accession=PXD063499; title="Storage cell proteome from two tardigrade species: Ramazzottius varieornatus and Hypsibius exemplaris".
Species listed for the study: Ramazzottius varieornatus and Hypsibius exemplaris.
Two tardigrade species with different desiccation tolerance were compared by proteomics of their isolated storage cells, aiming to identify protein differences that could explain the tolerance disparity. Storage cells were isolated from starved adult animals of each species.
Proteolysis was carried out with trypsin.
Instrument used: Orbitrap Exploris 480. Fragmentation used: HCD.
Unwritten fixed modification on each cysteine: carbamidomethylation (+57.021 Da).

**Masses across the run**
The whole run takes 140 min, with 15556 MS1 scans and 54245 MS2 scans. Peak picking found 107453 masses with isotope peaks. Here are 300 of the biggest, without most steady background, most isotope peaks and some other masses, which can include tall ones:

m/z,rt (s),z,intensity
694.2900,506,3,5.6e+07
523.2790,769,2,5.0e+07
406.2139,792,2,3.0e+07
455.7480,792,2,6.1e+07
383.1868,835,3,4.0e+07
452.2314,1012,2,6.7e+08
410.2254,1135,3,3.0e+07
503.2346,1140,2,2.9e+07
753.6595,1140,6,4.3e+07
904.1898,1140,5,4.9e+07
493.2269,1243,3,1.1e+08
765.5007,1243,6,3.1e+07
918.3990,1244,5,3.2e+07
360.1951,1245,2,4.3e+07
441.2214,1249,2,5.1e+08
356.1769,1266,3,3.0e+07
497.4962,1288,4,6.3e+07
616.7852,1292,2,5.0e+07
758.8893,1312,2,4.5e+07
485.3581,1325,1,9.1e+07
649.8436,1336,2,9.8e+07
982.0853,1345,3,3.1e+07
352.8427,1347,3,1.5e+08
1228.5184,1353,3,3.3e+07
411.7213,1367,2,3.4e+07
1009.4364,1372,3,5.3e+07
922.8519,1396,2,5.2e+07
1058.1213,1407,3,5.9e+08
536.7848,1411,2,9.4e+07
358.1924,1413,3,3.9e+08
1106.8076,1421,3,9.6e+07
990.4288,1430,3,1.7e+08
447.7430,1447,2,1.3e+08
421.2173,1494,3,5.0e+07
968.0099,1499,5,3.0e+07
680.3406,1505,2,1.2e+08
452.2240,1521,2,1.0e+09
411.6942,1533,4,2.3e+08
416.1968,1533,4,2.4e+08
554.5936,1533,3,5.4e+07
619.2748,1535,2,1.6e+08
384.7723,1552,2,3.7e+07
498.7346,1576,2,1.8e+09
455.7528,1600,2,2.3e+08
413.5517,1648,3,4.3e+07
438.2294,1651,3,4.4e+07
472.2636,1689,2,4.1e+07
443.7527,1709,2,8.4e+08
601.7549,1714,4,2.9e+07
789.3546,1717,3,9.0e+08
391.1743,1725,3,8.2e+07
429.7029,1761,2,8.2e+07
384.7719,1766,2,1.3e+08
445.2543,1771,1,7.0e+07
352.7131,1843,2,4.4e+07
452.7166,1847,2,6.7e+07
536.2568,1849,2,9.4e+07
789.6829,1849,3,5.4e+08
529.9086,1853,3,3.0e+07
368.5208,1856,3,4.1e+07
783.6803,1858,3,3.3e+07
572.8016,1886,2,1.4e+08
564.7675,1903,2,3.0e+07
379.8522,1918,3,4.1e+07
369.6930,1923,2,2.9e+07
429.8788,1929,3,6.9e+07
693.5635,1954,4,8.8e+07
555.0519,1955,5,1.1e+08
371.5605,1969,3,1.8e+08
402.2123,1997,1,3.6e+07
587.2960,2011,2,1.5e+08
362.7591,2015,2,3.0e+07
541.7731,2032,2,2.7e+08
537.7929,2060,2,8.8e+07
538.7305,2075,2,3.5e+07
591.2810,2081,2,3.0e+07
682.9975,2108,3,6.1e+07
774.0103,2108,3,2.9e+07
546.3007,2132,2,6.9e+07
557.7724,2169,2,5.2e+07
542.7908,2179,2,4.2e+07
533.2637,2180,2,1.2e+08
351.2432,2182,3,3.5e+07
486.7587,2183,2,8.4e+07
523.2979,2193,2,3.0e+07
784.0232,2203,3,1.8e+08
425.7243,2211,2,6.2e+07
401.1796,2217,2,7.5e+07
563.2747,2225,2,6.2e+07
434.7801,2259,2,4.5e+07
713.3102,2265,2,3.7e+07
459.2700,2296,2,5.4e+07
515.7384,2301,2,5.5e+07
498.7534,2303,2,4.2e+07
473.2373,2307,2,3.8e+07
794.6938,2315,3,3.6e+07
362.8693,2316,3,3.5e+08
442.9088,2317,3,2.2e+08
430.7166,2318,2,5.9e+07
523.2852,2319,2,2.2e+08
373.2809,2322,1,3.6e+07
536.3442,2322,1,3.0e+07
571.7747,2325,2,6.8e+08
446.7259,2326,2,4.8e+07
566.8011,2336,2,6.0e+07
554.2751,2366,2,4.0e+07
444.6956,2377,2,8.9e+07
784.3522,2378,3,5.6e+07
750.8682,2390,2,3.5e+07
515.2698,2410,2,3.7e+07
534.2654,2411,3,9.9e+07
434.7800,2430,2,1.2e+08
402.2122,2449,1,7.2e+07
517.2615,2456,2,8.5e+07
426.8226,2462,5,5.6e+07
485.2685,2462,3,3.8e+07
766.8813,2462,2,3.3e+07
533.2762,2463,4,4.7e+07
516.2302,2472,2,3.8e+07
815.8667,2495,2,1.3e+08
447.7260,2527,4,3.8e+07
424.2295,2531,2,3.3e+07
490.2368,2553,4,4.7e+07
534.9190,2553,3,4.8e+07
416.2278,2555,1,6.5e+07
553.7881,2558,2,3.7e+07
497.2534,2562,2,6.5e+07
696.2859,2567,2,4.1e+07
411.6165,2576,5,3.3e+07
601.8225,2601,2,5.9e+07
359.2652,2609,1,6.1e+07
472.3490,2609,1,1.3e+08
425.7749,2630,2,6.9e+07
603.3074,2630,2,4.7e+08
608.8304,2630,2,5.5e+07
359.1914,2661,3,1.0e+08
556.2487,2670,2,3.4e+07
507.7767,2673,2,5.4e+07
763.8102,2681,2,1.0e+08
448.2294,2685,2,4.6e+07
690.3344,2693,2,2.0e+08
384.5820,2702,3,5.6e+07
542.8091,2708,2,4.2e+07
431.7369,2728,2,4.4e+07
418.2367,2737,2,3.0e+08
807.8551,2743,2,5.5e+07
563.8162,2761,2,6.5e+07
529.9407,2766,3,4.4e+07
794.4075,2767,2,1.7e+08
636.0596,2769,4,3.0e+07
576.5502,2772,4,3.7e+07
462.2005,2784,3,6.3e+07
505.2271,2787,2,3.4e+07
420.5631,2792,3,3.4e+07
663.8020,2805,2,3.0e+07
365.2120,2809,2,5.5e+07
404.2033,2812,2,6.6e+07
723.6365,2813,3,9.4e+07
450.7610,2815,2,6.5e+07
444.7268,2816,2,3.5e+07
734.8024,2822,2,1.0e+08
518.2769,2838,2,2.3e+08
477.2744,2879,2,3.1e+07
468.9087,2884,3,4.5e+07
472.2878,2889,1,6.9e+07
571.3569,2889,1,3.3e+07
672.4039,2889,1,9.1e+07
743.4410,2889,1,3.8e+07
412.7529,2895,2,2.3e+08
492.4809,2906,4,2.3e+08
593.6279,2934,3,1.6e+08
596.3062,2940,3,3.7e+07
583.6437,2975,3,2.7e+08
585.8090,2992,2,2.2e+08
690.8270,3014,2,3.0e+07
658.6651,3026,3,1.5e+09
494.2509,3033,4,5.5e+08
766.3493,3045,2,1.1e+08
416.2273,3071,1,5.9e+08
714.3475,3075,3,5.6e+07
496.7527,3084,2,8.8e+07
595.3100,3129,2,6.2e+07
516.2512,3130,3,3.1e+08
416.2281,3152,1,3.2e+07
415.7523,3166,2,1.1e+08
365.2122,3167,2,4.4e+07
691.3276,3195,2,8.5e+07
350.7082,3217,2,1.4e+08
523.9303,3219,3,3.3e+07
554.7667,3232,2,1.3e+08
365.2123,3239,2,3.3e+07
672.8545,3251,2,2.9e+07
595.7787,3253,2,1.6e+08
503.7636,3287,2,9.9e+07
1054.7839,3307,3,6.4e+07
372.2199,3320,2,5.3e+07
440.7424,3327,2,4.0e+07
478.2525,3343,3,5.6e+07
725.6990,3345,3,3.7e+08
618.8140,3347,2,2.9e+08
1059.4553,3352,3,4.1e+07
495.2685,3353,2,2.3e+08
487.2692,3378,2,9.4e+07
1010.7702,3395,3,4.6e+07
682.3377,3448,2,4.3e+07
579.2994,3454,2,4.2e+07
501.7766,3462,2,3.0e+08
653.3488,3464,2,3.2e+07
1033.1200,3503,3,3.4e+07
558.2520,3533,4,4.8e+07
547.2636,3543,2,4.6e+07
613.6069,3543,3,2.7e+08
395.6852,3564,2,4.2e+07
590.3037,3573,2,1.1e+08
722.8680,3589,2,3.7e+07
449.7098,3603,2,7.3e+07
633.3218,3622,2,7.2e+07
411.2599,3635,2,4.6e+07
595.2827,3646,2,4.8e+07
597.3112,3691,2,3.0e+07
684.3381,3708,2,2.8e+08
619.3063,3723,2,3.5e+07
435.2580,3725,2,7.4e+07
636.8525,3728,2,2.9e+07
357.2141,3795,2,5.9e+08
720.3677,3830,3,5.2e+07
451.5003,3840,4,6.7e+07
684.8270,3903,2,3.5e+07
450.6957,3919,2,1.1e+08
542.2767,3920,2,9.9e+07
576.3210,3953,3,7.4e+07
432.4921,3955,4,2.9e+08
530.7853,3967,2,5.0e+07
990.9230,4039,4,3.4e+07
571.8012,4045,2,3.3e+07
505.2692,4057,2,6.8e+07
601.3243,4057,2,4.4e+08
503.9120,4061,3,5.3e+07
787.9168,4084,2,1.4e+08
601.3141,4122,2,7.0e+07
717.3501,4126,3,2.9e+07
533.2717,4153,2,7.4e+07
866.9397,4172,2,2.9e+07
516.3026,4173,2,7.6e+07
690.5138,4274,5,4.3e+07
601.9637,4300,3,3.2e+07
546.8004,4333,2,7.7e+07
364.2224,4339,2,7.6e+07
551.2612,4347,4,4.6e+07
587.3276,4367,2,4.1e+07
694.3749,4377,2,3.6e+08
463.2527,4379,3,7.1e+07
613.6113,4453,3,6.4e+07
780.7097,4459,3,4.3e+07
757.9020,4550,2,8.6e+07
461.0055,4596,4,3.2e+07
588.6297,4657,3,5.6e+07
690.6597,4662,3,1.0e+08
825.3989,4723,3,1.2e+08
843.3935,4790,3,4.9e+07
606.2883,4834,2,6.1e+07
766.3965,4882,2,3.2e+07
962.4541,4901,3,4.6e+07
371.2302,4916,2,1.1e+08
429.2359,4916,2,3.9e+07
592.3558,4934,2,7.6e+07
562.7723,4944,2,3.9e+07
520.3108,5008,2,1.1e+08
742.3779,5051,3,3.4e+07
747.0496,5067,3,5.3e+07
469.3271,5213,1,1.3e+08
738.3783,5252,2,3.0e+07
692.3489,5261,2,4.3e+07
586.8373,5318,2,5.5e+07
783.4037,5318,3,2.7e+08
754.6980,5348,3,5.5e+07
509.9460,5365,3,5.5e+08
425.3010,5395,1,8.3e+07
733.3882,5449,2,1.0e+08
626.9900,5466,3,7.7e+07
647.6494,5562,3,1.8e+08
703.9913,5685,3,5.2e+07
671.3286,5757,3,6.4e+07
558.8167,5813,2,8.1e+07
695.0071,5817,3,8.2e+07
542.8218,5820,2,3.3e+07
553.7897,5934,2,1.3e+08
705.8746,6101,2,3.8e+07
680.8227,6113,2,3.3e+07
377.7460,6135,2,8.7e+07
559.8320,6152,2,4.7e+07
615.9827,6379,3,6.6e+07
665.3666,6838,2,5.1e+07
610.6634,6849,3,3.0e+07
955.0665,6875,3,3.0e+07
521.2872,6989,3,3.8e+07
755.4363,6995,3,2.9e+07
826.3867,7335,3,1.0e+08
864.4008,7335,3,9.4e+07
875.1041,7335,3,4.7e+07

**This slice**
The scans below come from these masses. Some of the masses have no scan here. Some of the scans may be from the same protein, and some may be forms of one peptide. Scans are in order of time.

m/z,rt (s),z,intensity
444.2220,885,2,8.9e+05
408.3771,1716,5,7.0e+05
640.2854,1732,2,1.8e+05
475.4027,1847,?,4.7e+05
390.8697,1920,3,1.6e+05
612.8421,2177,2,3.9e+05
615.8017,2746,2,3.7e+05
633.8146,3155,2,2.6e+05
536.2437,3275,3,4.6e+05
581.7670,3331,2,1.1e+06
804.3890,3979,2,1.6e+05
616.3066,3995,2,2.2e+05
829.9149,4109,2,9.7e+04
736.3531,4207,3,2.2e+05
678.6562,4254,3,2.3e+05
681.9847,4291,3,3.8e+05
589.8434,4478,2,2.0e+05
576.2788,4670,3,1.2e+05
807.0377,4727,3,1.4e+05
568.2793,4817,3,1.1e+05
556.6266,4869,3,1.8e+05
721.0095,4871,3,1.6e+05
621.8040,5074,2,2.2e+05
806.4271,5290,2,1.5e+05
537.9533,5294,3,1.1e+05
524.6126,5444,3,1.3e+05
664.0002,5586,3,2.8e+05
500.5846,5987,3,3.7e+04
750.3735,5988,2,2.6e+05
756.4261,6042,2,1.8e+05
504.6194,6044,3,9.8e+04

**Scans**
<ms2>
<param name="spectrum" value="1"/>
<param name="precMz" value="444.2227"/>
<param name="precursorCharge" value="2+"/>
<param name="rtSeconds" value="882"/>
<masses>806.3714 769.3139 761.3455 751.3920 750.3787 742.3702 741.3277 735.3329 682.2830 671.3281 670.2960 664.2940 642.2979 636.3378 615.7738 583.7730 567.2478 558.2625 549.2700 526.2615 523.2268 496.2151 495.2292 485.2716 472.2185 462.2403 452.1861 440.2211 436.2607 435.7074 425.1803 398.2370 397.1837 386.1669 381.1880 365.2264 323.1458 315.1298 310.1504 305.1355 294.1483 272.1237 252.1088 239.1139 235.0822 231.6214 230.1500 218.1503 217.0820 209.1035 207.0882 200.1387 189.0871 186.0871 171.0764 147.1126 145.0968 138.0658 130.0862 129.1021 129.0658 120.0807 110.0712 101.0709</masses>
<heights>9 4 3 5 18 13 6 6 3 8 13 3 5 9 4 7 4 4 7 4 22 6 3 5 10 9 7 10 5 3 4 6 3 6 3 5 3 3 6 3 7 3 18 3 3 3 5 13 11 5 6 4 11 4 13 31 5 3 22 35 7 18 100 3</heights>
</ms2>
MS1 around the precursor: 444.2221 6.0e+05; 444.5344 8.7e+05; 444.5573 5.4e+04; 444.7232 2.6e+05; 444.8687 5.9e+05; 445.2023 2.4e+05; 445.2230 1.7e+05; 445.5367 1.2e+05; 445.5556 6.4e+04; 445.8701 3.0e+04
Likeliest peptide: HNAEAFAK
Confidence in the match: high, 99%
From: Trans-1,2-dihydrobenzene-1,2-diol dehydrogenase (RvY_13095-1, A0A1D1VS36)
Peak assignments: 110.0712 (imm(H)), 120.0807 (imm(F)), 129.1021 (y1-H2O), 130.0862 (y1-NH3), 147.1126 (y1), 186.0871 (internal NA), 200.1387 (y2-H2O), 218.1503 (y2), 235.0822 (b2-NH3), 252.1088 (b2), 272.1237 (internal AEA), 305.1355 (b3-H2O), 315.1298 (internal NAE), 323.1458 (b3), 386.1669 (internal NAEA), 435.7074 (parent-NH3²⁺), 436.2607 (y4), 452.1861 (b4), 495.2292 (a5), 523.2268 (b5), 636.3378 (y6), 642.2979 (a6), 670.2960 (b6), 741.3277 (b7), 750.3787 (y7)

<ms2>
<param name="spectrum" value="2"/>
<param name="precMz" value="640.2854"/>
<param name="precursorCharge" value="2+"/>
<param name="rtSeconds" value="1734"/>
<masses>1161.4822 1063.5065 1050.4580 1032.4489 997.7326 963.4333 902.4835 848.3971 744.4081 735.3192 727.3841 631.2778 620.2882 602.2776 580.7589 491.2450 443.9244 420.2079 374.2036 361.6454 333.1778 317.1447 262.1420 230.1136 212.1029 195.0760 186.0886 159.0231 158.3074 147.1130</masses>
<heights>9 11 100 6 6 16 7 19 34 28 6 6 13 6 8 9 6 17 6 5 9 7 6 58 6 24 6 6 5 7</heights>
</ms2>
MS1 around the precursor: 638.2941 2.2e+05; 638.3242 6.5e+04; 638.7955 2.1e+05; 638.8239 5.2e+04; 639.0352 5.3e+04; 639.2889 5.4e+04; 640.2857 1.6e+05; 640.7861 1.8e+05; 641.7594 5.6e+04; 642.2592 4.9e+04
Likeliest peptide: TQSDLDEASADK
Confidence in the match: high, 99%
From: Myosin motor domain-containing protein (RvY_13550-1, A0A1D1VTG9)
Peak assignments: 147.1130 (y1), 212.1029 (b2-H2O), 230.1136 (b2), 262.1420 (y2), 317.1447 (b3), 333.1778 (y3), 420.2079 (y4), 491.2450 (y5), 580.7589 (y11-H2O²⁺), 602.2776 (y6-H2O), 620.2882 (y6), 631.2778 (parent-H2O²⁺), 735.3192 (y7), 848.3971 (y8), 963.4333 (y9), 1032.4489 (y10-H2O), 1050.4580 (y10), 1161.4822 (y11-NH3)

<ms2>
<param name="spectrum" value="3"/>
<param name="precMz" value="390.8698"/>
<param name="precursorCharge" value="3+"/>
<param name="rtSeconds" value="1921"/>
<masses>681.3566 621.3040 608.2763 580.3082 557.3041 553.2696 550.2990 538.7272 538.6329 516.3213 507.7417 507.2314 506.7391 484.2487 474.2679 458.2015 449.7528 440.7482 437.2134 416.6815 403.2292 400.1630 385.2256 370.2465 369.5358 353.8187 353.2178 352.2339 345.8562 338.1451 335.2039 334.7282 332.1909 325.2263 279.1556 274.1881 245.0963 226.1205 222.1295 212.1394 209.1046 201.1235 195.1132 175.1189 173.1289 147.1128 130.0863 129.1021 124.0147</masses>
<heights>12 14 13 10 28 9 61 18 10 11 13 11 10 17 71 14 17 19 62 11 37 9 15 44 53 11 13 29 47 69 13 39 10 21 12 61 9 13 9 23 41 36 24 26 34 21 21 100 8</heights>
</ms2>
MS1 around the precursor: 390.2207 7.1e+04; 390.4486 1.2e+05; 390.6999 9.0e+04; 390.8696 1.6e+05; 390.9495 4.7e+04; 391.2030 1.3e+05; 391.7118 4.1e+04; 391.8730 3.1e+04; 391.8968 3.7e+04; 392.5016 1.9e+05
Likeliest peptide: AHEVLM[Oxidation]AEVR
Confidence in the match: high, 99%
From: Myosin motor domain-containing protein (RvY_13550-1, A0A1D1VTG9)
Peak assignments: 175.1189 (y1), 209.1046 (b2), 274.1881 (y2), 338.1451 (b3), 369.5358 (parent-CH4SO³⁺), 403.2292 (y3), 437.2134 (b4), 474.2679 (y4), 550.2990 (b5), 557.3041 (y5-CH4SO), 621.3040 (y5)

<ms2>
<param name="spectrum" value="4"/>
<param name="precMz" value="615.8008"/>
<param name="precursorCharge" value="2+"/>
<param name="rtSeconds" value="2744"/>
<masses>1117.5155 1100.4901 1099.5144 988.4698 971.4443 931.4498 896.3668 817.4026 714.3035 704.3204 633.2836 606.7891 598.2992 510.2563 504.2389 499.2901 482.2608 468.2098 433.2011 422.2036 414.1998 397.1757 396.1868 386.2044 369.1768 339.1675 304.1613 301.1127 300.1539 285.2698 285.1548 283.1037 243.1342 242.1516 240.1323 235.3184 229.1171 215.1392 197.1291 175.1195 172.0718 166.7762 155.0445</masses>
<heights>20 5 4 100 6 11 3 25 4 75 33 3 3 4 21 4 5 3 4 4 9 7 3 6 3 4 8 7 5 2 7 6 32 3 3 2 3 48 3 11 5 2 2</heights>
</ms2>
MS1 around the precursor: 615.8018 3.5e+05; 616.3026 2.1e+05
Likeliest peptide: LEGNLAEAEER
Confidence in the match: high, 99%
From: Myosin motor domain-containing protein (RvY_13550-1, A0A1D1VTG9)
Peak assignments: 172.0718 (internal GN), 175.1195 (y1), 215.1392 (a2), 243.1342 (b2), 283.1037 (internal EGN-H2O), 285.1548 (internal GNL), 300.1539 (b3), 301.1127 (internal EGN), 304.1613 (y2), 386.2044 (a4), 396.1868 (b4-H2O), 397.1757 (b4-NH3), 414.1998 (b4), 433.2011 (y3), 504.2389 (y4), 510.2563 (b5-NH3), 606.7891 (parent-H2O²⁺), 633.2836 (y5), 704.3204 (y6), 817.4026 (y7), 931.4498 (y8), 971.4443 (y9-NH3), 988.4698 (y9), 1099.5144 (y10-H2O), 1100.4901 (y10-NH3), 1117.5155 (y10)

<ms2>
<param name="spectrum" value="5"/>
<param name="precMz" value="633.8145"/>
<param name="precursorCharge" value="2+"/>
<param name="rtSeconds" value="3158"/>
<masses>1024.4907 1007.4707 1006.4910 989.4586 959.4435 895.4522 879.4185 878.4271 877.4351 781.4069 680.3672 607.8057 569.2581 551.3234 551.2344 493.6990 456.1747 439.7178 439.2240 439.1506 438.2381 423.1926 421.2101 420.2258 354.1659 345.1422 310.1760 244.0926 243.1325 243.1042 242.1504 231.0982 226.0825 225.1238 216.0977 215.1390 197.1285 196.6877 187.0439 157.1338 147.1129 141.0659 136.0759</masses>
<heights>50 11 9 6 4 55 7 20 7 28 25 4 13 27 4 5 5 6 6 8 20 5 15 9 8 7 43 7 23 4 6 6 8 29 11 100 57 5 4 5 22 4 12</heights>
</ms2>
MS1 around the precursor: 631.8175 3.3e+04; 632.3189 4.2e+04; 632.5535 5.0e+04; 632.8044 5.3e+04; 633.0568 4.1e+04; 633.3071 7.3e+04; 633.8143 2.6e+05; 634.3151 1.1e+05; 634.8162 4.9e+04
Likeliest peptide: ELENTELQYK
Confidence in the match: high, 99%
From: Myosin motor domain-containing protein (RvY_13550-1, A0A1D1VTG9)
Peak assignments: 136.0759 (imm(Y)), 147.1129 (y1), 215.1390 (a2), 216.0977 (internal NT), 225.1238 (b2-H2O), 226.0825 (internal EN-H2O), 231.0982 (internal TE), 242.1504 (internal LQ), 243.1325 (b2), 244.0926 (internal EN), 310.1760 (y2), 345.1422 (internal ENT), 354.1659 (b3-H2O), 420.2258 (y3-H2O), 421.2101 (y3-NH3), 438.2381 (y3), 439.2240 (y7-H2O²⁺), 439.7178 (y7-NH3²⁺), 551.3234 (y4), 569.2581 (b5-H2O), 680.3672 (y5), 781.4069 (y6), 877.4351 (y7-H2O), 878.4271 (y7-NH3), 895.4522 (y7), 1006.4910 (y8-H2O), 1007.4707 (y8-NH3), 1024.4907 (y8)

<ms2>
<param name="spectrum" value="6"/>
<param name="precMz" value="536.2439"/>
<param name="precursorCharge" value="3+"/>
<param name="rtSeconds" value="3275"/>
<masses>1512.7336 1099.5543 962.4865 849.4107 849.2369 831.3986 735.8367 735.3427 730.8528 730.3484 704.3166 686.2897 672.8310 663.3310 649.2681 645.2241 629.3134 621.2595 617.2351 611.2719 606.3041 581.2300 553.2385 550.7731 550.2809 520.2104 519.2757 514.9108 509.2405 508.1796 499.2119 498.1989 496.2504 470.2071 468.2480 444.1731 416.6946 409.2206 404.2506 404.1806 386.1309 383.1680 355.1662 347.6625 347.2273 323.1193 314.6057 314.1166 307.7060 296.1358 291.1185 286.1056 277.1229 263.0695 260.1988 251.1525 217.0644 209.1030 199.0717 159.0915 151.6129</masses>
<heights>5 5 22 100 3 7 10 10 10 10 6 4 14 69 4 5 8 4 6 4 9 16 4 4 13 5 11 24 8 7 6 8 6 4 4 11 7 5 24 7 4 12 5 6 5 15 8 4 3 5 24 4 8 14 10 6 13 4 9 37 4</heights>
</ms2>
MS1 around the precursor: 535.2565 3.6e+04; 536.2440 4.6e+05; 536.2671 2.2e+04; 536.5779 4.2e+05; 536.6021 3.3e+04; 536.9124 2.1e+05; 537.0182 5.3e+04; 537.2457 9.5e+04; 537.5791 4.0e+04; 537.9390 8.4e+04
Likeliest peptide: M[Oxidation]DSSAHIWGSDGSLK
Confidence in the match: high, 99%
From: Trans-1,2-dihydrobenzene-1,2-diol dehydrogenase (RvY_13095-1, A0A1D1VS36)
Peak assignments: 159.0915 (imm(W)), 199.0717 (b2-CH4SO), 209.1030 (internal AH), 251.1525 (internal HI), 260.1988 (y2), 263.0695 (b2), 286.1056 (b3-CH4SO), 296.1358 (internal SAH), 314.1166 (b6-H2O²⁺), 323.1193 (b6²⁺), 347.2273 (y3), 383.1680 (internal SSAH), 404.2506 (y4), 409.2206 (internal SAHI), 416.6946 (y8-NH3²⁺), 444.1731 (b5-CH4SO), 508.1796 (b5), 514.9108 (parent-CH4SO³⁺), 519.2757 (y5), 550.2809 (y10²⁺), 581.2300 (b6-CH4SO), 606.3041 (y6), 617.2351 (a6), 629.3134 (y12²⁺), 645.2241 (b6), 663.3310 (y7), 672.8310 (y13²⁺), 730.3484 (y14²⁺), 730.8528 (y14²⁺ iso1), 831.3986 (y8-H2O), 849.4107 (y8), 962.4865 (y9), 1099.5543 (y10)

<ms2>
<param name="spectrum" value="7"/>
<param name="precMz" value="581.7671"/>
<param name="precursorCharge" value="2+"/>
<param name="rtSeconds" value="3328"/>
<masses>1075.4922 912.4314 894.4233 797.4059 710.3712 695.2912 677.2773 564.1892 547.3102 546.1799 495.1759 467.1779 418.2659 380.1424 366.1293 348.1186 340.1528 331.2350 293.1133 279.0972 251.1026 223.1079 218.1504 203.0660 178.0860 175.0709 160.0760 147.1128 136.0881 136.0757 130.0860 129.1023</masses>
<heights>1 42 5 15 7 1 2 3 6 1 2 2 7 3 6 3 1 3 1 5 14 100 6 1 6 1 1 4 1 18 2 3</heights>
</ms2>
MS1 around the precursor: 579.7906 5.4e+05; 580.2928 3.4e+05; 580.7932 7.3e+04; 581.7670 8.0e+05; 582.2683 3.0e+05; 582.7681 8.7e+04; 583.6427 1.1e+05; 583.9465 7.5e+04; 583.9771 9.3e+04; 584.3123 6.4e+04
Likeliest peptide: SYDSYESLAK
Confidence in the match: high, 99%
From: Trans-1,2-dihydrobenzene-1,2-diol dehydrogenase (RvY_13095-1, A0A1D1VS36)
Peak assignments: 129.1023 (y1-H2O), 130.0860 (y1-NH3), 136.0757 (imm(Y)), 147.1128 (y1), 175.0709 (internal DS-CO), 203.0660 (internal DS), 218.1504 (y2), 223.1079 (a2), 251.1026 (b2), 279.0972 (internal YD), 293.1133 (internal YE), 331.2350 (y3), 348.1186 (b3-H2O), 366.1293 (b3), 380.1424 (internal SYE), 418.2659 (y4), 467.1779 (internal SYES), 495.1759 (internal DSYE), 547.3102 (y5), 710.3712 (y6), 797.4059 (y7), 894.4233 (y8-H2O), 912.4314 (y8), 1075.4922 (y9)

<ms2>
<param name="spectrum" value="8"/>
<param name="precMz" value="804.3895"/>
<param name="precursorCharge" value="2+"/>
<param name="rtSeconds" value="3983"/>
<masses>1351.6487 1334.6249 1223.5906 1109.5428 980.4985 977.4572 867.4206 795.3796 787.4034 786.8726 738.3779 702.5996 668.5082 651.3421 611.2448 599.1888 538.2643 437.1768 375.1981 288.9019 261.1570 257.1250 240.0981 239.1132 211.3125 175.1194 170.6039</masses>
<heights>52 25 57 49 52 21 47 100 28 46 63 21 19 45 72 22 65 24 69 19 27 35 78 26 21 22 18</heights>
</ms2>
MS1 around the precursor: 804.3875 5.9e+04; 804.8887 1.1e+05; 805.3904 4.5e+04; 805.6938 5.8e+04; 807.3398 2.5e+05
Likeliest peptide: QQQNELESLYNNK
Confidence in the match: high, 99%
From: Myosin motor domain-containing protein (RvY_13550-1, A0A1D1VTG9)
Peak assignments: 239.1132 (b2-H2O), 240.0981 (b2-NH3), 257.1250 (b2), 261.1570 (y2), 375.1981 (y3), 538.2643 (y4), 611.2448 (b5-NH3), 651.3421 (y5), 738.3779 (y6), 795.3796 (parent-H2O²⁺), 867.4206 (y7), 980.4985 (y8), 1109.5428 (y9), 1223.5906 (y10), 1334.6249 (y11-NH3), 1351.6487 (y11)

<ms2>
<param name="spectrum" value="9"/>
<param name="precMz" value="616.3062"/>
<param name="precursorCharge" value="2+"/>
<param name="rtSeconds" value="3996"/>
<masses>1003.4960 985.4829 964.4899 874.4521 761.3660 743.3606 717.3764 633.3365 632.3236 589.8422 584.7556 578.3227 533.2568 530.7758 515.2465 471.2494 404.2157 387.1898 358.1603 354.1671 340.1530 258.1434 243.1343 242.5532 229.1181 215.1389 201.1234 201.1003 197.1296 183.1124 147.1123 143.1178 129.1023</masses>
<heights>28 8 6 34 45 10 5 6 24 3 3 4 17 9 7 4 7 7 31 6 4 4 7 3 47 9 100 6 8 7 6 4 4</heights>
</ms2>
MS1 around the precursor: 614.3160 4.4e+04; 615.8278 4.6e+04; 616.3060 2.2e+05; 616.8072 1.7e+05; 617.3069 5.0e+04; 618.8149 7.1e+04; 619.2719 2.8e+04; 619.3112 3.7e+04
Likeliest peptide: DLEIEVEQEK
Confidence in the match: high, 99%
From: Myosin motor domain-containing protein (RvY_13550-1, A0A1D1VTG9)
Peak assignments: 129.1023 (y1-H2O), 147.1123 (y1), 201.1234 (a2), 215.1389 (internal LE-CO), 229.1181 (b2), 243.1343 (internal LE), 258.1434 (y2-H2O), 340.1530 (b3-H2O), 358.1603 (b3), 387.1898 (y3-NH3), 404.2157 (y3), 471.2494 (b4), 515.2465 (y4-H2O), 533.2568 (y4), 632.3236 (y5), 743.3606 (y6-H2O), 761.3660 (y6), 874.4521 (y7), 985.4829 (y8-H2O), 1003.4960 (y8)

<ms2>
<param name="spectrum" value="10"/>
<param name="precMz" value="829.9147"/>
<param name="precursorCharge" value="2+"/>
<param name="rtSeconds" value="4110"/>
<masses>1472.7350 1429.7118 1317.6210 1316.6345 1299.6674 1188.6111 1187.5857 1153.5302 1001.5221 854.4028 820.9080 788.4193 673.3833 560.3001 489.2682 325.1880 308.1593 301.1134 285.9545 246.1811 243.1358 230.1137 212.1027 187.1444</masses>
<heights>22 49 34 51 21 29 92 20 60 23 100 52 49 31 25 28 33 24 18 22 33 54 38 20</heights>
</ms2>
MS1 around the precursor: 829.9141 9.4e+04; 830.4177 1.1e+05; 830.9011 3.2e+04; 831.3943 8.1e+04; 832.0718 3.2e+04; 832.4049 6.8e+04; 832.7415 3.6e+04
Likeliest peptide: QTLEGENVDLANEVK
Confidence in the match: high, 99%
From: Myosin motor domain-containing protein (RvY_13550-1, A0A1D1VTG9)
Peak assignments: 212.1027 (b2-H2O), 230.1137 (b2), 243.1358 (internal LE), 246.1811 (y2), 301.1134 (internal GEN), 325.1880 (b3-H2O), 489.2682 (y4), 560.3001 (y5), 673.3833 (y6), 788.4193 (y7), 820.9080 (parent-H2O²⁺), 854.4028 (b8-NH3), 1001.5221 (y9), 1153.5302 (b11-NH3), 1187.5857 (y11), 1316.6345 (y12), 1429.7118 (y13)

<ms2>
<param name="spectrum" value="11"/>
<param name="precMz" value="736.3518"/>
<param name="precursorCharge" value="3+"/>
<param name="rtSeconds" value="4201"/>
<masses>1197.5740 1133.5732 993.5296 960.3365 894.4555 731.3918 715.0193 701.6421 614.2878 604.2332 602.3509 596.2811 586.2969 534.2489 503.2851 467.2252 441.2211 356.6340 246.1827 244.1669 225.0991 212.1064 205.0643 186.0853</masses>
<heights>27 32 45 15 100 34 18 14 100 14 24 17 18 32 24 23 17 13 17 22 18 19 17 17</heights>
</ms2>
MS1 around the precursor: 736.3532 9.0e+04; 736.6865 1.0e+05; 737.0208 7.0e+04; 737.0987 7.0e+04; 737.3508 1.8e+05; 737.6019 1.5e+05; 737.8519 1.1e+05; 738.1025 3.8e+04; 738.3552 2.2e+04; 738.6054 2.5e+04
Likeliest peptide: HSLEFPNGQGM[Oxidation]VYEVQEVK
Confidence in the match: high, 99%
From: Trans-1,2-dihydrobenzene-1,2-diol dehydrogenase (RvY_13095-1, A0A1D1VS36)
Peak assignments: 186.0853 (internal GQ), 205.0643 (internal GM[Oxidation]), 225.0991 (b2), 246.1827 (y2), 467.2252 (b4), 503.2851 (y4), 534.2489 (b10²⁺), 586.2969 (a5), 596.2811 (b5-H2O), 602.3509 (y5), 614.2878 (b5), 715.0193 (parent-CH4SO³⁺), 731.3918 (y6), 894.4555 (y7), 993.5296 (y8), 1197.5740 (y10)

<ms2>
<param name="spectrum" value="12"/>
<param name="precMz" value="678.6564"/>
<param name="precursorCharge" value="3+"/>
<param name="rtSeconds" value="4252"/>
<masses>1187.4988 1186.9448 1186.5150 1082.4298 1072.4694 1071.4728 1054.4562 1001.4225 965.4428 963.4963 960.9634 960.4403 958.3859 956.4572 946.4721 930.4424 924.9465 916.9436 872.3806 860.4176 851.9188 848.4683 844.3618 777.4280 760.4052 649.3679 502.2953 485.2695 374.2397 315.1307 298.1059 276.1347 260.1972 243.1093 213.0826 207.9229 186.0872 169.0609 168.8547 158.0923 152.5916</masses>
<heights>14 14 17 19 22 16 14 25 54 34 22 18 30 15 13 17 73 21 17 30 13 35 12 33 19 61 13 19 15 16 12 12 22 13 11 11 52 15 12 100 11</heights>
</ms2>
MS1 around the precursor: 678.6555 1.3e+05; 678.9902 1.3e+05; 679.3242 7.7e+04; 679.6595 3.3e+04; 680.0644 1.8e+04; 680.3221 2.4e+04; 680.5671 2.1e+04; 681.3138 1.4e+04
Likeliest peptide: NAENERDELDAQFQNLK
Confidence in the match: high, 99%
From: Myosin motor domain-containing protein (RvY_13550-1, A0A1D1VTG9)
Peak assignments: 158.0923 (a2), 169.0609 (b2-NH3), 186.0872 (b2), 243.1093 (internal QN), 260.1972 (y2), 276.1347 (internal QF), 298.1059 (b3-NH3), 315.1307 (b3), 374.2397 (y3), 485.2695 (y4-NH3), 502.2953 (y4), 649.3679 (y5), 760.4052 (y6-NH3), 777.4280 (y6), 848.4683 (y7), 851.9188 (y14-NH3²⁺), 860.4176 (y14²⁺), 924.9465 (y15²⁺), 946.4721 (y8-NH3), 958.3859 (b8), 963.4963 (y8), 1054.4562 (b9-NH3), 1071.4728 (b9), 1072.4694 (b9 iso1), 1186.5150 (b10)

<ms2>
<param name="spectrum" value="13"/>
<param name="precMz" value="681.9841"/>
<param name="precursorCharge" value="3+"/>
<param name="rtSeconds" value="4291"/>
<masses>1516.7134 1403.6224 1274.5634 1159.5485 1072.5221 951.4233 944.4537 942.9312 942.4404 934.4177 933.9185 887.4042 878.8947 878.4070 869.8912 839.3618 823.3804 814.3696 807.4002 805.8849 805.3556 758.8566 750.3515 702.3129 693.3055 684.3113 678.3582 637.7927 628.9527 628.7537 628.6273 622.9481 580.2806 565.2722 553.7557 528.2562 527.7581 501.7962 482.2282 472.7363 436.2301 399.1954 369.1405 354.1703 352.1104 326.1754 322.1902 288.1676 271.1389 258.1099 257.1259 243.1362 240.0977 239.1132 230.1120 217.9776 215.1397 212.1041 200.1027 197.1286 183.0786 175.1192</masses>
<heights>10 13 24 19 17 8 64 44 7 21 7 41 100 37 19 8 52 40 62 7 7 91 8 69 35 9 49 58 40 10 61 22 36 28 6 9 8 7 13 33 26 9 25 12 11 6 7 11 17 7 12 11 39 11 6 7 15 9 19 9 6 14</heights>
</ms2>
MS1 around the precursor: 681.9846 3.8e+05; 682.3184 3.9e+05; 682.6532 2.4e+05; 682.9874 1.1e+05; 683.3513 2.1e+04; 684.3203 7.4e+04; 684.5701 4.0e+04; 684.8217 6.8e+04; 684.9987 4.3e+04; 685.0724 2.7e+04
Likeliest peptide: AAQQELEDSQHELENFR
Confidence in the match: high, 99%
From: Myosin motor domain-containing protein (RvY_13550-1, A0A1D1VTG9)
Peak assignments: 175.1192 (y1), 200.1027 (internal AQ), 215.1397 (internal EL-CO), 230.1120 (internal QE-CO), 240.0977 (internal QE-H2O), 243.1362 (internal EL), 257.1259 (internal QQ), 258.1099 (internal QE), 271.1389 (b3), 322.1902 (y2), 399.1954 (b4), 436.2301 (y3), 472.7363 (y7²⁺), 527.7581 (y8-H2O²⁺), 528.2562 (y8-NH3²⁺), 565.2722 (y4), 580.2806 (y9²⁺), 637.7927 (y10²⁺), 678.3582 (y5), 693.3055 (y11-H2O²⁺), 702.3129 (y11²⁺), 750.3515 (y12-NH3²⁺), 758.8566 (y12²⁺), 807.4002 (y6), 814.3696 (y13-H2O²⁺), 823.3804 (y13²⁺), 878.4070 (y14-H2O²⁺), 878.8947 (y14-NH3²⁺), 887.4042 (y14²⁺), 942.4404 (y15-H2O²⁺), 942.9312 (y15-NH3²⁺), 944.4537 (y7), 951.4233 (y15²⁺), 1072.5221 (y8), 1159.5485 (y9), 1274.5634 (y10), 1403.6224 (y11), 1516.7134 (y12)

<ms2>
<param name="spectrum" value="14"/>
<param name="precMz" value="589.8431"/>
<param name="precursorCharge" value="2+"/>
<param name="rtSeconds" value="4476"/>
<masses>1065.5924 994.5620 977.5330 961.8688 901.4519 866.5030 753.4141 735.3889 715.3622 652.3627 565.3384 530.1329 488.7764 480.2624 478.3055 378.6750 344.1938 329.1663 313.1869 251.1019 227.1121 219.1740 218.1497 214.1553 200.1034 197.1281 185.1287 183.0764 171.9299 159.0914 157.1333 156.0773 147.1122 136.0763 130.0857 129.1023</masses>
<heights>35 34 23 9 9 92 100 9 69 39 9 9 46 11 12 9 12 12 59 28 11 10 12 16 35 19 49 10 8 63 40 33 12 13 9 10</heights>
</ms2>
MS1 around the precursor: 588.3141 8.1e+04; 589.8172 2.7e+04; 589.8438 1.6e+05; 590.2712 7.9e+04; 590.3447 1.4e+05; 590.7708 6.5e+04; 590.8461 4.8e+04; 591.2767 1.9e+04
Likeliest peptide: IAQLTSSFLAK
Confidence in the match: high, 99%
From: Trans-1,2-dihydrobenzene-1,2-diol dehydrogenase (RvY_13095-1, A0A1D1VS36)
Peak assignments: 129.1023 (y1-H2O), 130.0857 (y1-NH3), 147.1122 (y1), 157.1333 (a2), 185.1287 (b2), 200.1034 (internal AQ), 218.1497 (y2), 313.1869 (b3), 478.3055 (y4), 488.7764 (y9-H2O²⁺), 565.3384 (y5), 652.3627 (y6), 735.3889 (y7-H2O), 753.4141 (y7), 866.5030 (y8), 977.5330 (y9-NH3), 994.5620 (y9), 1065.5924 (y10)

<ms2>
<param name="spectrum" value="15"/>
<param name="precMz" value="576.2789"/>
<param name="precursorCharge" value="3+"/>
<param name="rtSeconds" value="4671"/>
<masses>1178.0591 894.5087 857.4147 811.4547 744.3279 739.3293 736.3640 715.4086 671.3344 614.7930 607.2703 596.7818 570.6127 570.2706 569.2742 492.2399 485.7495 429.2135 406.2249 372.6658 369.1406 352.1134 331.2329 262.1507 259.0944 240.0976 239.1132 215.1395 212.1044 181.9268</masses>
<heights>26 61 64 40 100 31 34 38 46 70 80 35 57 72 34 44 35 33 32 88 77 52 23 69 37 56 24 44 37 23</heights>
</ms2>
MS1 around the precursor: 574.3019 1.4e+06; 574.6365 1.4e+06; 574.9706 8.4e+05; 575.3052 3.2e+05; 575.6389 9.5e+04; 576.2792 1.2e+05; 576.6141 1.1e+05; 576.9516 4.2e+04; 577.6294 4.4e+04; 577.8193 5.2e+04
Likeliest peptide: QQELEEILHDTESR
Confidence in the match: high, 99%
From: Myosin motor domain-containing protein (RvY_13550-1, A0A1D1VTG9)
Peak assignments: 239.1132 (b2-H2O), 240.0976 (b2-NH3), 259.0944 (internal EE), 262.1507 (y2), 369.1406 (b3-NH3), 372.6658 (y6²⁺), 429.2135 (y7²⁺), 485.7495 (y8²⁺), 492.2399 (y4), 570.2706 (parent-H2O³⁺), 570.6127 (parent-NH3³⁺), 607.2703 (y5), 614.7930 (y10²⁺), 671.3344 (y11²⁺), 739.3293 (b6-H2O), 744.3279 (y6), 857.4147 (y7)

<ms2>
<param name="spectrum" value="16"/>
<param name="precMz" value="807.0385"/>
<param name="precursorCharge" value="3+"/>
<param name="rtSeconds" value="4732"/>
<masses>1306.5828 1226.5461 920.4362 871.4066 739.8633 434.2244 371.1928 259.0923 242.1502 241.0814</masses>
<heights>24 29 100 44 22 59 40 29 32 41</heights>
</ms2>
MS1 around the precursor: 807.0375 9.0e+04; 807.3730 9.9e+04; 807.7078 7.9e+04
Likeliest peptide: IQELEEELEEEQGSNEVSAEK
Confidence in the match: fairly high, 90%
From: Myosin motor domain-containing protein (RvY_13550-1, A0A1D1VTG9)
Peak assignments: 241.0814 (internal EE-H2O), 242.1502 (b2), 259.0923 (internal EE), 371.1928 (b3), 434.2244 (y4), 871.4066 (b7), 920.4362 (y9), 1306.5828 (y12)

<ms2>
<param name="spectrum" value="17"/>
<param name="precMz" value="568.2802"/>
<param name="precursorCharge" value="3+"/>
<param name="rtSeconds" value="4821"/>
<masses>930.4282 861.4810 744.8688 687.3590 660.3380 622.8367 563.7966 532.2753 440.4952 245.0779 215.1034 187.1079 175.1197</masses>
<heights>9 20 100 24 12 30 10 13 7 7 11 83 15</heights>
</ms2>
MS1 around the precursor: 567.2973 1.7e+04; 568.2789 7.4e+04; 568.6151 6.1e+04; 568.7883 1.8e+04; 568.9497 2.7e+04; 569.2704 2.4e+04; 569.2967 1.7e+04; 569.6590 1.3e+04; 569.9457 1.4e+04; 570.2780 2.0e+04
Likeliest peptide: DVDELRDSLQEVER
Confidence in the match: high, 99%
From: Myosin motor domain-containing protein (RvY_13550-1, A0A1D1VTG9)
Peak assignments: 175.1197 (y1), 187.1079 (a2), 215.1034 (b2), 245.0779 (internal DE), 532.2753 (y4), 622.8367 (y10²⁺), 660.3380 (y5), 687.3590 (y11²⁺), 744.8688 (y12²⁺), 930.4282 (b8)

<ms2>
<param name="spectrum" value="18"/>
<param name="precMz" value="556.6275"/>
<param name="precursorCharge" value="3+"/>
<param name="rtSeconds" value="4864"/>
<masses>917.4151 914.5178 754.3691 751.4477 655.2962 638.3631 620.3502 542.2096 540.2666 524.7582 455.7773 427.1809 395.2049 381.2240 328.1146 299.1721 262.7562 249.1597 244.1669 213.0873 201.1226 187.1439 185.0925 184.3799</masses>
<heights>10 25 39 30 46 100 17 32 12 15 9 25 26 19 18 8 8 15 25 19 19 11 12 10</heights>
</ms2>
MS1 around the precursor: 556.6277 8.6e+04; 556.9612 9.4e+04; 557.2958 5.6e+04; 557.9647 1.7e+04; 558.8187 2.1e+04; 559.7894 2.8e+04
Likeliest peptide: DPDVDIVYIGTVHPK
Confidence in the match: fairly high, 95%
From: Trans-1,2-dihydrobenzene-1,2-diol dehydrogenase (RvY_13095-1, A0A1D1VS36)
Peak assignments: 185.0925 (a2), 201.1226 (internal TV), 213.0873 (b2), 244.1669 (y2), 328.1146 (b3), 381.2240 (y3), 395.2049 (internal GTVH), 427.1809 (b4), 540.2666 (internal PDVDI), 542.2096 (b5), 620.3502 (y6-H2O), 638.3631 (y6), 655.2962 (b6), 751.4477 (y7), 754.3691 (b7), 914.5178 (y8), 917.4151 (b8)

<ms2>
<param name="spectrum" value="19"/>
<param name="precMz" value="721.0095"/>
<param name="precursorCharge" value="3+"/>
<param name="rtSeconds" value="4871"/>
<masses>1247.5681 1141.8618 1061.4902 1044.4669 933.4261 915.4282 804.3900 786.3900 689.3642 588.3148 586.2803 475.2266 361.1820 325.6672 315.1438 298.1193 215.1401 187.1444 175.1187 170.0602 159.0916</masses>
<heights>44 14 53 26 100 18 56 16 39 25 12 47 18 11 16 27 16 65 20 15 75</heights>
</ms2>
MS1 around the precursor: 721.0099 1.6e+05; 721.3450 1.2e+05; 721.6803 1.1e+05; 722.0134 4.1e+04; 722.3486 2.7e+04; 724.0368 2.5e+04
Likeliest peptide: TLENQTVQWQEDTLNADR
Confidence in the match: high, 99%
From: Myosin motor domain-containing protein (RvY_13550-1, A0A1D1VTG9)
Peak assignments: 159.0916 (imm(W)), 175.1187 (y1), 187.1444 (a2), 215.1401 (b2), 315.1438 (internal QW), 361.1820 (y3), 475.2266 (y4), 586.2803 (b5), 588.3148 (y5), 689.3642 (y6), 786.3900 (b7), 804.3900 (y7), 915.4282 (y8-H2O), 933.4261 (y8), 1044.4669 (y9-NH3), 1061.4902 (y9), 1247.5681 (y10)

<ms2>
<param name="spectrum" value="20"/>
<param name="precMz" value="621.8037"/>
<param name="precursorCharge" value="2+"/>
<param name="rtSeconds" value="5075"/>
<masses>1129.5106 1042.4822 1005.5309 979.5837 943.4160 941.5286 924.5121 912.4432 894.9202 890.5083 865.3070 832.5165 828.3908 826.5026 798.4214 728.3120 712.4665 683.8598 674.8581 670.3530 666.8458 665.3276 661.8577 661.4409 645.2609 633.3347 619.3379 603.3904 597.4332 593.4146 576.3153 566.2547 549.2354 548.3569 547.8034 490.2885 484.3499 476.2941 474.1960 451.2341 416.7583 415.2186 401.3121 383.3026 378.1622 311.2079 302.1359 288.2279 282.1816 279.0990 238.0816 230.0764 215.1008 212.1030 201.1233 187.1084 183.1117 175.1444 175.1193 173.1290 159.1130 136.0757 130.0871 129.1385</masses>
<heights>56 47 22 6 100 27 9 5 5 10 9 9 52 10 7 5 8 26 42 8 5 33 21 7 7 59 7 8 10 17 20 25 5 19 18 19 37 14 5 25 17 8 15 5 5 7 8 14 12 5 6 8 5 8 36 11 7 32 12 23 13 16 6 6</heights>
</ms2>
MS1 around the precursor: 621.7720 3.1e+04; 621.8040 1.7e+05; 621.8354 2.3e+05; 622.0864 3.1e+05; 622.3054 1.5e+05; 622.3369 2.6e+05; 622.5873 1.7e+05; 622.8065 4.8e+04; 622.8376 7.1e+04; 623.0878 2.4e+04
Likeliest peptide: LSVDYVDFER
Confidence in the match: high, 99%
From: Myosin motor domain-containing protein (RvY_13550-1, A0A1D1VTG9)
Peak assignments: 136.0757 (imm(Y)), 159.1130 (internal SV-CO), 173.1290 (a2), 175.1193 (y1), 183.1117 (b2-H2O), 187.1084 (internal SV), 201.1233 (b2), 215.1008 (internal VD), 279.0990 (internal DY), 282.1816 (b3-H2O), 302.1359 (internal SVD), 415.2186 (b4), 451.2341 (y3), 549.2354 (y4-NH3), 566.2547 (y4), 665.3276 (y5), 828.3908 (y6), 943.4160 (y7), 1042.4822 (y8), 1129.5106 (y9)

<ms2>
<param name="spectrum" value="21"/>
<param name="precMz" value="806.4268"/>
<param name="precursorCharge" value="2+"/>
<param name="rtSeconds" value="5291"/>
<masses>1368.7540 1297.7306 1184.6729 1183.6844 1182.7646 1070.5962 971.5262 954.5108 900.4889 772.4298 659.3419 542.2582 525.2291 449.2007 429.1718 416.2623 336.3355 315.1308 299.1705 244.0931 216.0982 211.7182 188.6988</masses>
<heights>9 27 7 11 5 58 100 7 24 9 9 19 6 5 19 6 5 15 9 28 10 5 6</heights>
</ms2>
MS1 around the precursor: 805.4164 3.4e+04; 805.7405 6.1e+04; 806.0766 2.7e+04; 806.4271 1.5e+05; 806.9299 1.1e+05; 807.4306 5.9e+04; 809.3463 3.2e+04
Likeliest peptide: NEANLVAQLNELQR
Confidence in the match: high, 99%
From: Myosin motor domain-containing protein (RvY_13550-1, A0A1D1VTG9)
Peak assignments: 216.0982 (a2), 244.0931 (b2), 299.1705 (internal ANL), 315.1308 (b3), 416.2623 (y3), 429.1718 (b4), 525.2291 (b5-NH3), 542.2582 (b5), 659.3419 (y5), 772.4298 (y6), 900.4889 (y7), 954.5108 (y8-NH3), 971.5262 (y8), 1070.5962 (y9), 1183.6844 (y10), 1297.7306 (y11), 1368.7540 (y12)

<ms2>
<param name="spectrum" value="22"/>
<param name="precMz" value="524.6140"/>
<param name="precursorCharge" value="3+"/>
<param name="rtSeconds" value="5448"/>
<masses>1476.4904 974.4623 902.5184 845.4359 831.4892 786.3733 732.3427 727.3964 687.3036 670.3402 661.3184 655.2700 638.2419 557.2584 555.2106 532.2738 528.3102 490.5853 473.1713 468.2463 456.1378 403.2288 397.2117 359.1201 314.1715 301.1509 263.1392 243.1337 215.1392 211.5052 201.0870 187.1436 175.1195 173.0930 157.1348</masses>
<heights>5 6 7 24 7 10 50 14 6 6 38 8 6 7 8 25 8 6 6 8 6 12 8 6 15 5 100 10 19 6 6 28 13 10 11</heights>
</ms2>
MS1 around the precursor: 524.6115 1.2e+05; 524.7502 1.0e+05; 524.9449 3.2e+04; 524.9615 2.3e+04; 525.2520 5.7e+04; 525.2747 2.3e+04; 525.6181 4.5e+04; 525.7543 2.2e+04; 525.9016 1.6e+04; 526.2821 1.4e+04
Likeliest peptide: IEALTAQLAEEVER
Confidence in the match: high, 99%
From: Myosin motor domain-containing protein (RvY_13550-1, A0A1D1VTG9)
Peak assignments: 173.0930 (internal TA), 175.1195 (y1), 201.0870 (internal EA), 215.1392 (a2), 243.1337 (b2), 301.1509 (internal TAQ), 314.1715 (b3), 403.2288 (y3), 528.3102 (b5), 532.2738 (y4), 661.3184 (y5), 727.3964 (b7), 732.3427 (y6), 845.4359 (y7)

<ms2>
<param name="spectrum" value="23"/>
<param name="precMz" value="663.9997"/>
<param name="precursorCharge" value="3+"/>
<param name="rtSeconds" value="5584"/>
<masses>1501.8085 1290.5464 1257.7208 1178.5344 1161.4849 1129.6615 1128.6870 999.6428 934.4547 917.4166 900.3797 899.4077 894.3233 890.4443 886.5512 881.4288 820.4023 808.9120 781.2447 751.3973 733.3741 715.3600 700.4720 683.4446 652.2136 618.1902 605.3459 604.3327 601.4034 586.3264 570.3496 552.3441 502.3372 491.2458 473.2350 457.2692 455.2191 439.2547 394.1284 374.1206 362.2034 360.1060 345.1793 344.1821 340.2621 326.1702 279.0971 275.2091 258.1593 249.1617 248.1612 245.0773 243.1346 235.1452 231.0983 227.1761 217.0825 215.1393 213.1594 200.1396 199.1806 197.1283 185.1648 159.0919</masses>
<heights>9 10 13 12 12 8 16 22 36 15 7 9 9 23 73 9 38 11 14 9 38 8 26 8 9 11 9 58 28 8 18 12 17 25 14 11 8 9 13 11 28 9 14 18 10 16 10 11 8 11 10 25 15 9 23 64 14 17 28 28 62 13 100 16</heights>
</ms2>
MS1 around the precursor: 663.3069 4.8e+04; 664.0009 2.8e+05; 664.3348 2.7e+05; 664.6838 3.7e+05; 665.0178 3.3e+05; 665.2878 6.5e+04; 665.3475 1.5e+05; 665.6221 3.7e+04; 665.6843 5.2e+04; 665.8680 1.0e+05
Likeliest peptide: ILITELEDENSELENTK
Confidence in the match: high, 99%
From: Myosin motor domain-containing protein (RvY_13550-1, A0A1D1VTG9)
Peak assignments: 199.1806 (a2), 227.1761 (b2), 248.1612 (y2), 326.1702 (internal ITE-H2O), 340.2621 (b3), 344.1821 (internal ITE), 345.1793 (y3-NH3), 362.2034 (y3), 374.1206 (internal EDE), 457.2692 (internal LITE), 473.2350 (y4-H2O), 491.2458 (y4), 552.3441 (b5-H2O), 570.3496 (b5), 586.3264 (y5-H2O), 604.3327 (y5), 683.4446 (b6), 715.3600 (y6-H2O), 733.3741 (y6), 820.4023 (y7), 917.4166 (y8-NH3), 934.4547 (y8), 1161.4849 (y10-NH3), 1178.5344 (y10), 1290.5464 (y11-NH3)
Probable co-eluting peptide: VIYDDEEEIWVVNLKK, 3+, precursor 664.68. Ions: 213.1594 (b2), 275.2091 (y2), 502.3372 (y4), 601.4034 (y5), 700.4720 (y6), 886.5512 (y7), 999.6428 (y8), 1128.6870 (y9), 1257.7208 (y10)

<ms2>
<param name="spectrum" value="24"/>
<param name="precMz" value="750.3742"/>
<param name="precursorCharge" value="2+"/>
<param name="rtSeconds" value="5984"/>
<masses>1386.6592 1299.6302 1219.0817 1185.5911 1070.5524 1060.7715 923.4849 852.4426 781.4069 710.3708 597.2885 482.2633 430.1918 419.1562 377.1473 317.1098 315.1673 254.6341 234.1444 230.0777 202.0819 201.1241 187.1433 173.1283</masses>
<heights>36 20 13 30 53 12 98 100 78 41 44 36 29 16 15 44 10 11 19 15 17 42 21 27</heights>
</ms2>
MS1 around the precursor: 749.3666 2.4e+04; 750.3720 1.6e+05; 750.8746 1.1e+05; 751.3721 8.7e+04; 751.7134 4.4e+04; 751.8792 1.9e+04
Likeliest peptide: ISNDFAAAIDTFSK
Confidence in the match: high, 99%
From: Trans-1,2-dihydrobenzene-1,2-diol dehydrogenase (RvY_13095-1, A0A1D1VS36)
Peak assignments: 173.1283 (a2), 201.1241 (b2), 202.0819 (internal SN), 230.0777 (internal ND), 234.1444 (y2), 315.1673 (b3), 317.1098 (internal SND), 377.1473 (internal NDF), 430.1918 (b4), 482.2633 (y4), 597.2885 (y5), 710.3708 (y6), 781.4069 (y7), 852.4426 (y8), 923.4849 (y9), 1070.5524 (y10), 1185.5911 (y11), 1299.6302 (y12), 1386.6592 (y13)

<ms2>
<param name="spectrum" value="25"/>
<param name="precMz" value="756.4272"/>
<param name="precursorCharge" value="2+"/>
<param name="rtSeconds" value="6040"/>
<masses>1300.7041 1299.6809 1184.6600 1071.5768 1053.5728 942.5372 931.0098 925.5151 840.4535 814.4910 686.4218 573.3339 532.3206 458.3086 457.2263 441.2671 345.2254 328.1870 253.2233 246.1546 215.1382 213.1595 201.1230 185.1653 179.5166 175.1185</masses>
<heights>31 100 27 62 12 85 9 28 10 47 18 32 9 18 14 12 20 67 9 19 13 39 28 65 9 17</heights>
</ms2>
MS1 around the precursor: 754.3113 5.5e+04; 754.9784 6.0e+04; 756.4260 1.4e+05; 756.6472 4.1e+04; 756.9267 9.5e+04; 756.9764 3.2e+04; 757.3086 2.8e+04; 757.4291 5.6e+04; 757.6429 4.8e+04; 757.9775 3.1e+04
Likeliest peptide: IVDLEQQLDLVAR
Confidence in the match: high, 99%
From: Myosin motor domain-containing protein (RvY_13550-1, A0A1D1VTG9)
Peak assignments: 175.1185 (y1), 185.1653 (a2), 213.1595 (b2), 246.1546 (y2), 328.1870 (b3), 345.2254 (y3), 441.2671 (b4), 457.2263 (internal VDLE), 458.3086 (y4), 573.3339 (y5), 686.4218 (y6), 925.5151 (y8-NH3), 942.5372 (y8), 1053.5728 (y9-H2O), 1071.5768 (y9), 1184.6600 (y10), 1299.6809 (y11)

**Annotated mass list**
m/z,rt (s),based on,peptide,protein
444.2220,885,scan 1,HNAEAFAK,"Trans-1,2-dihydrobenzene-1,2-diol dehydrogenase (A0A1D1VS36)"
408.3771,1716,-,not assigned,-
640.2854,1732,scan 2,TQSDLDEASADK,Myosin motor domain-containing protein (A0A1D1VTG9)
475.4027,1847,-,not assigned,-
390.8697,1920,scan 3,AHEVLM[Oxidation]AEVR,Myosin motor domain-containing protein (A0A1D1VTG9)
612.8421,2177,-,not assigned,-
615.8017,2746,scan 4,LEGNLAEAEER,Myosin motor domain-containing protein (A0A1D1VTG9)
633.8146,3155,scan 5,ELENTELQYK,Myosin motor domain-containing protein (A0A1D1VTG9)
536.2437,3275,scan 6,M[Oxidation]DSSAHIWGSDGSLK,"Trans-1,2-dihydrobenzene-1,2-diol dehydrogenase (A0A1D1VS36)"
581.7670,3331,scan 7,SYDSYESLAK,"Trans-1,2-dihydrobenzene-1,2-diol dehydrogenase (A0A1D1VS36)"
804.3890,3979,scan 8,QQQNELESLYNNK,Myosin motor domain-containing protein (A0A1D1VTG9)
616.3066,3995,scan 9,DLEIEVEQEK,Myosin motor domain-containing protein (A0A1D1VTG9)
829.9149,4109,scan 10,QTLEGENVDLANEVK,Myosin motor domain-containing protein (A0A1D1VTG9)
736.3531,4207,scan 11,HSLEFPNGQGM[Oxidation]VYEVQEVK,"Trans-1,2-dihydrobenzene-1,2-diol dehydrogenase (A0A1D1VS36)"
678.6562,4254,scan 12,NAENERDELDAQFQNLK,Myosin motor domain-containing protein (A0A1D1VTG9)
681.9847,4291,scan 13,AAQQELEDSQHELENFR,Myosin motor domain-containing protein (A0A1D1VTG9)
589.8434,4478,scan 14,IAQLTSSFLAK,"Trans-1,2-dihydrobenzene-1,2-diol dehydrogenase (A0A1D1VS36)"
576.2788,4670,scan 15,QQELEEILHDTESR,Myosin motor domain-containing protein (A0A1D1VTG9)
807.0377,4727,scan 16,IQELEEELEEEQGSNEVSAEK,Myosin motor domain-containing protein (A0A1D1VTG9)
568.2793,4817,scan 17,DVDELRDSLQEVER,Myosin motor domain-containing protein (A0A1D1VTG9)
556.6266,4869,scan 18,DPDVDIVYIGTVHPK,"Trans-1,2-dihydrobenzene-1,2-diol dehydrogenase (A0A1D1VS36)"
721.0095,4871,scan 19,TLENQTVQWQEDTLNADR,Myosin motor domain-containing protein (A0A1D1VTG9)
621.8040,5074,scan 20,LSVDYVDFER,Myosin motor domain-containing protein (A0A1D1VTG9)
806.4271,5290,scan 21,NEANLVAQLNELQR,Myosin motor domain-containing protein (A0A1D1VTG9)
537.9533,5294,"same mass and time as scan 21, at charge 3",NEANLVAQLNELQR,Myosin motor domain-containing protein (A0A1D1VTG9)
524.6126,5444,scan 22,IEALTAQLAEEVER,Myosin motor domain-containing protein (A0A1D1VTG9)
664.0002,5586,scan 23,ILITELEDENSELENTK,Myosin motor domain-containing protein (A0A1D1VTG9)
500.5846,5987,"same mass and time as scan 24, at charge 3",ISNDFAAAIDTFSK,"Trans-1,2-dihydrobenzene-1,2-diol dehydrogenase (A0A1D1VS36)"
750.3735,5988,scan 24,ISNDFAAAIDTFSK,"Trans-1,2-dihydrobenzene-1,2-diol dehydrogenase (A0A1D1VS36)"
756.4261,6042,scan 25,IVDLEQQLDLVAR,Myosin motor domain-containing protein (A0A1D1VTG9)
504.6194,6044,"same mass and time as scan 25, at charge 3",IVDLEQQLDLVAR,Myosin motor domain-containing protein (A0A1D1VTG9)

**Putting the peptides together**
- Scans 1, 6, 7, 11, 14, 18 and 24: 7 peptides of Trans-1,2-dihydrobenzene-1,2-diol dehydrogenase (RvY_13095-1, A0A1D1VS36). These scans cover residues 14-27, 41-48, 55-79, 224-249 and 276-294 of its 345 residues.
- Scans 2, 3, 4, 5, 8, 9, 10, 12, 13, 15, 16, 17, 19, 20, 21, 22, 23 and 25: 18 peptides of Myosin motor domain-containing protein (RvY_13550-1, A0A1D1VTG9). These scans cover residues 882-891, 928-941, 1019-1032, 1043-1053, 1200-1209, 1238-1252, 1320-1333, 1435-1451, 1502-1515, 1519-1531, 1557-1573, 1611-1620, 1637-1649, 1695-1712, 1716-1732, 1749-1769, 1896-1905 and 1914-1925 of its 1994 residues.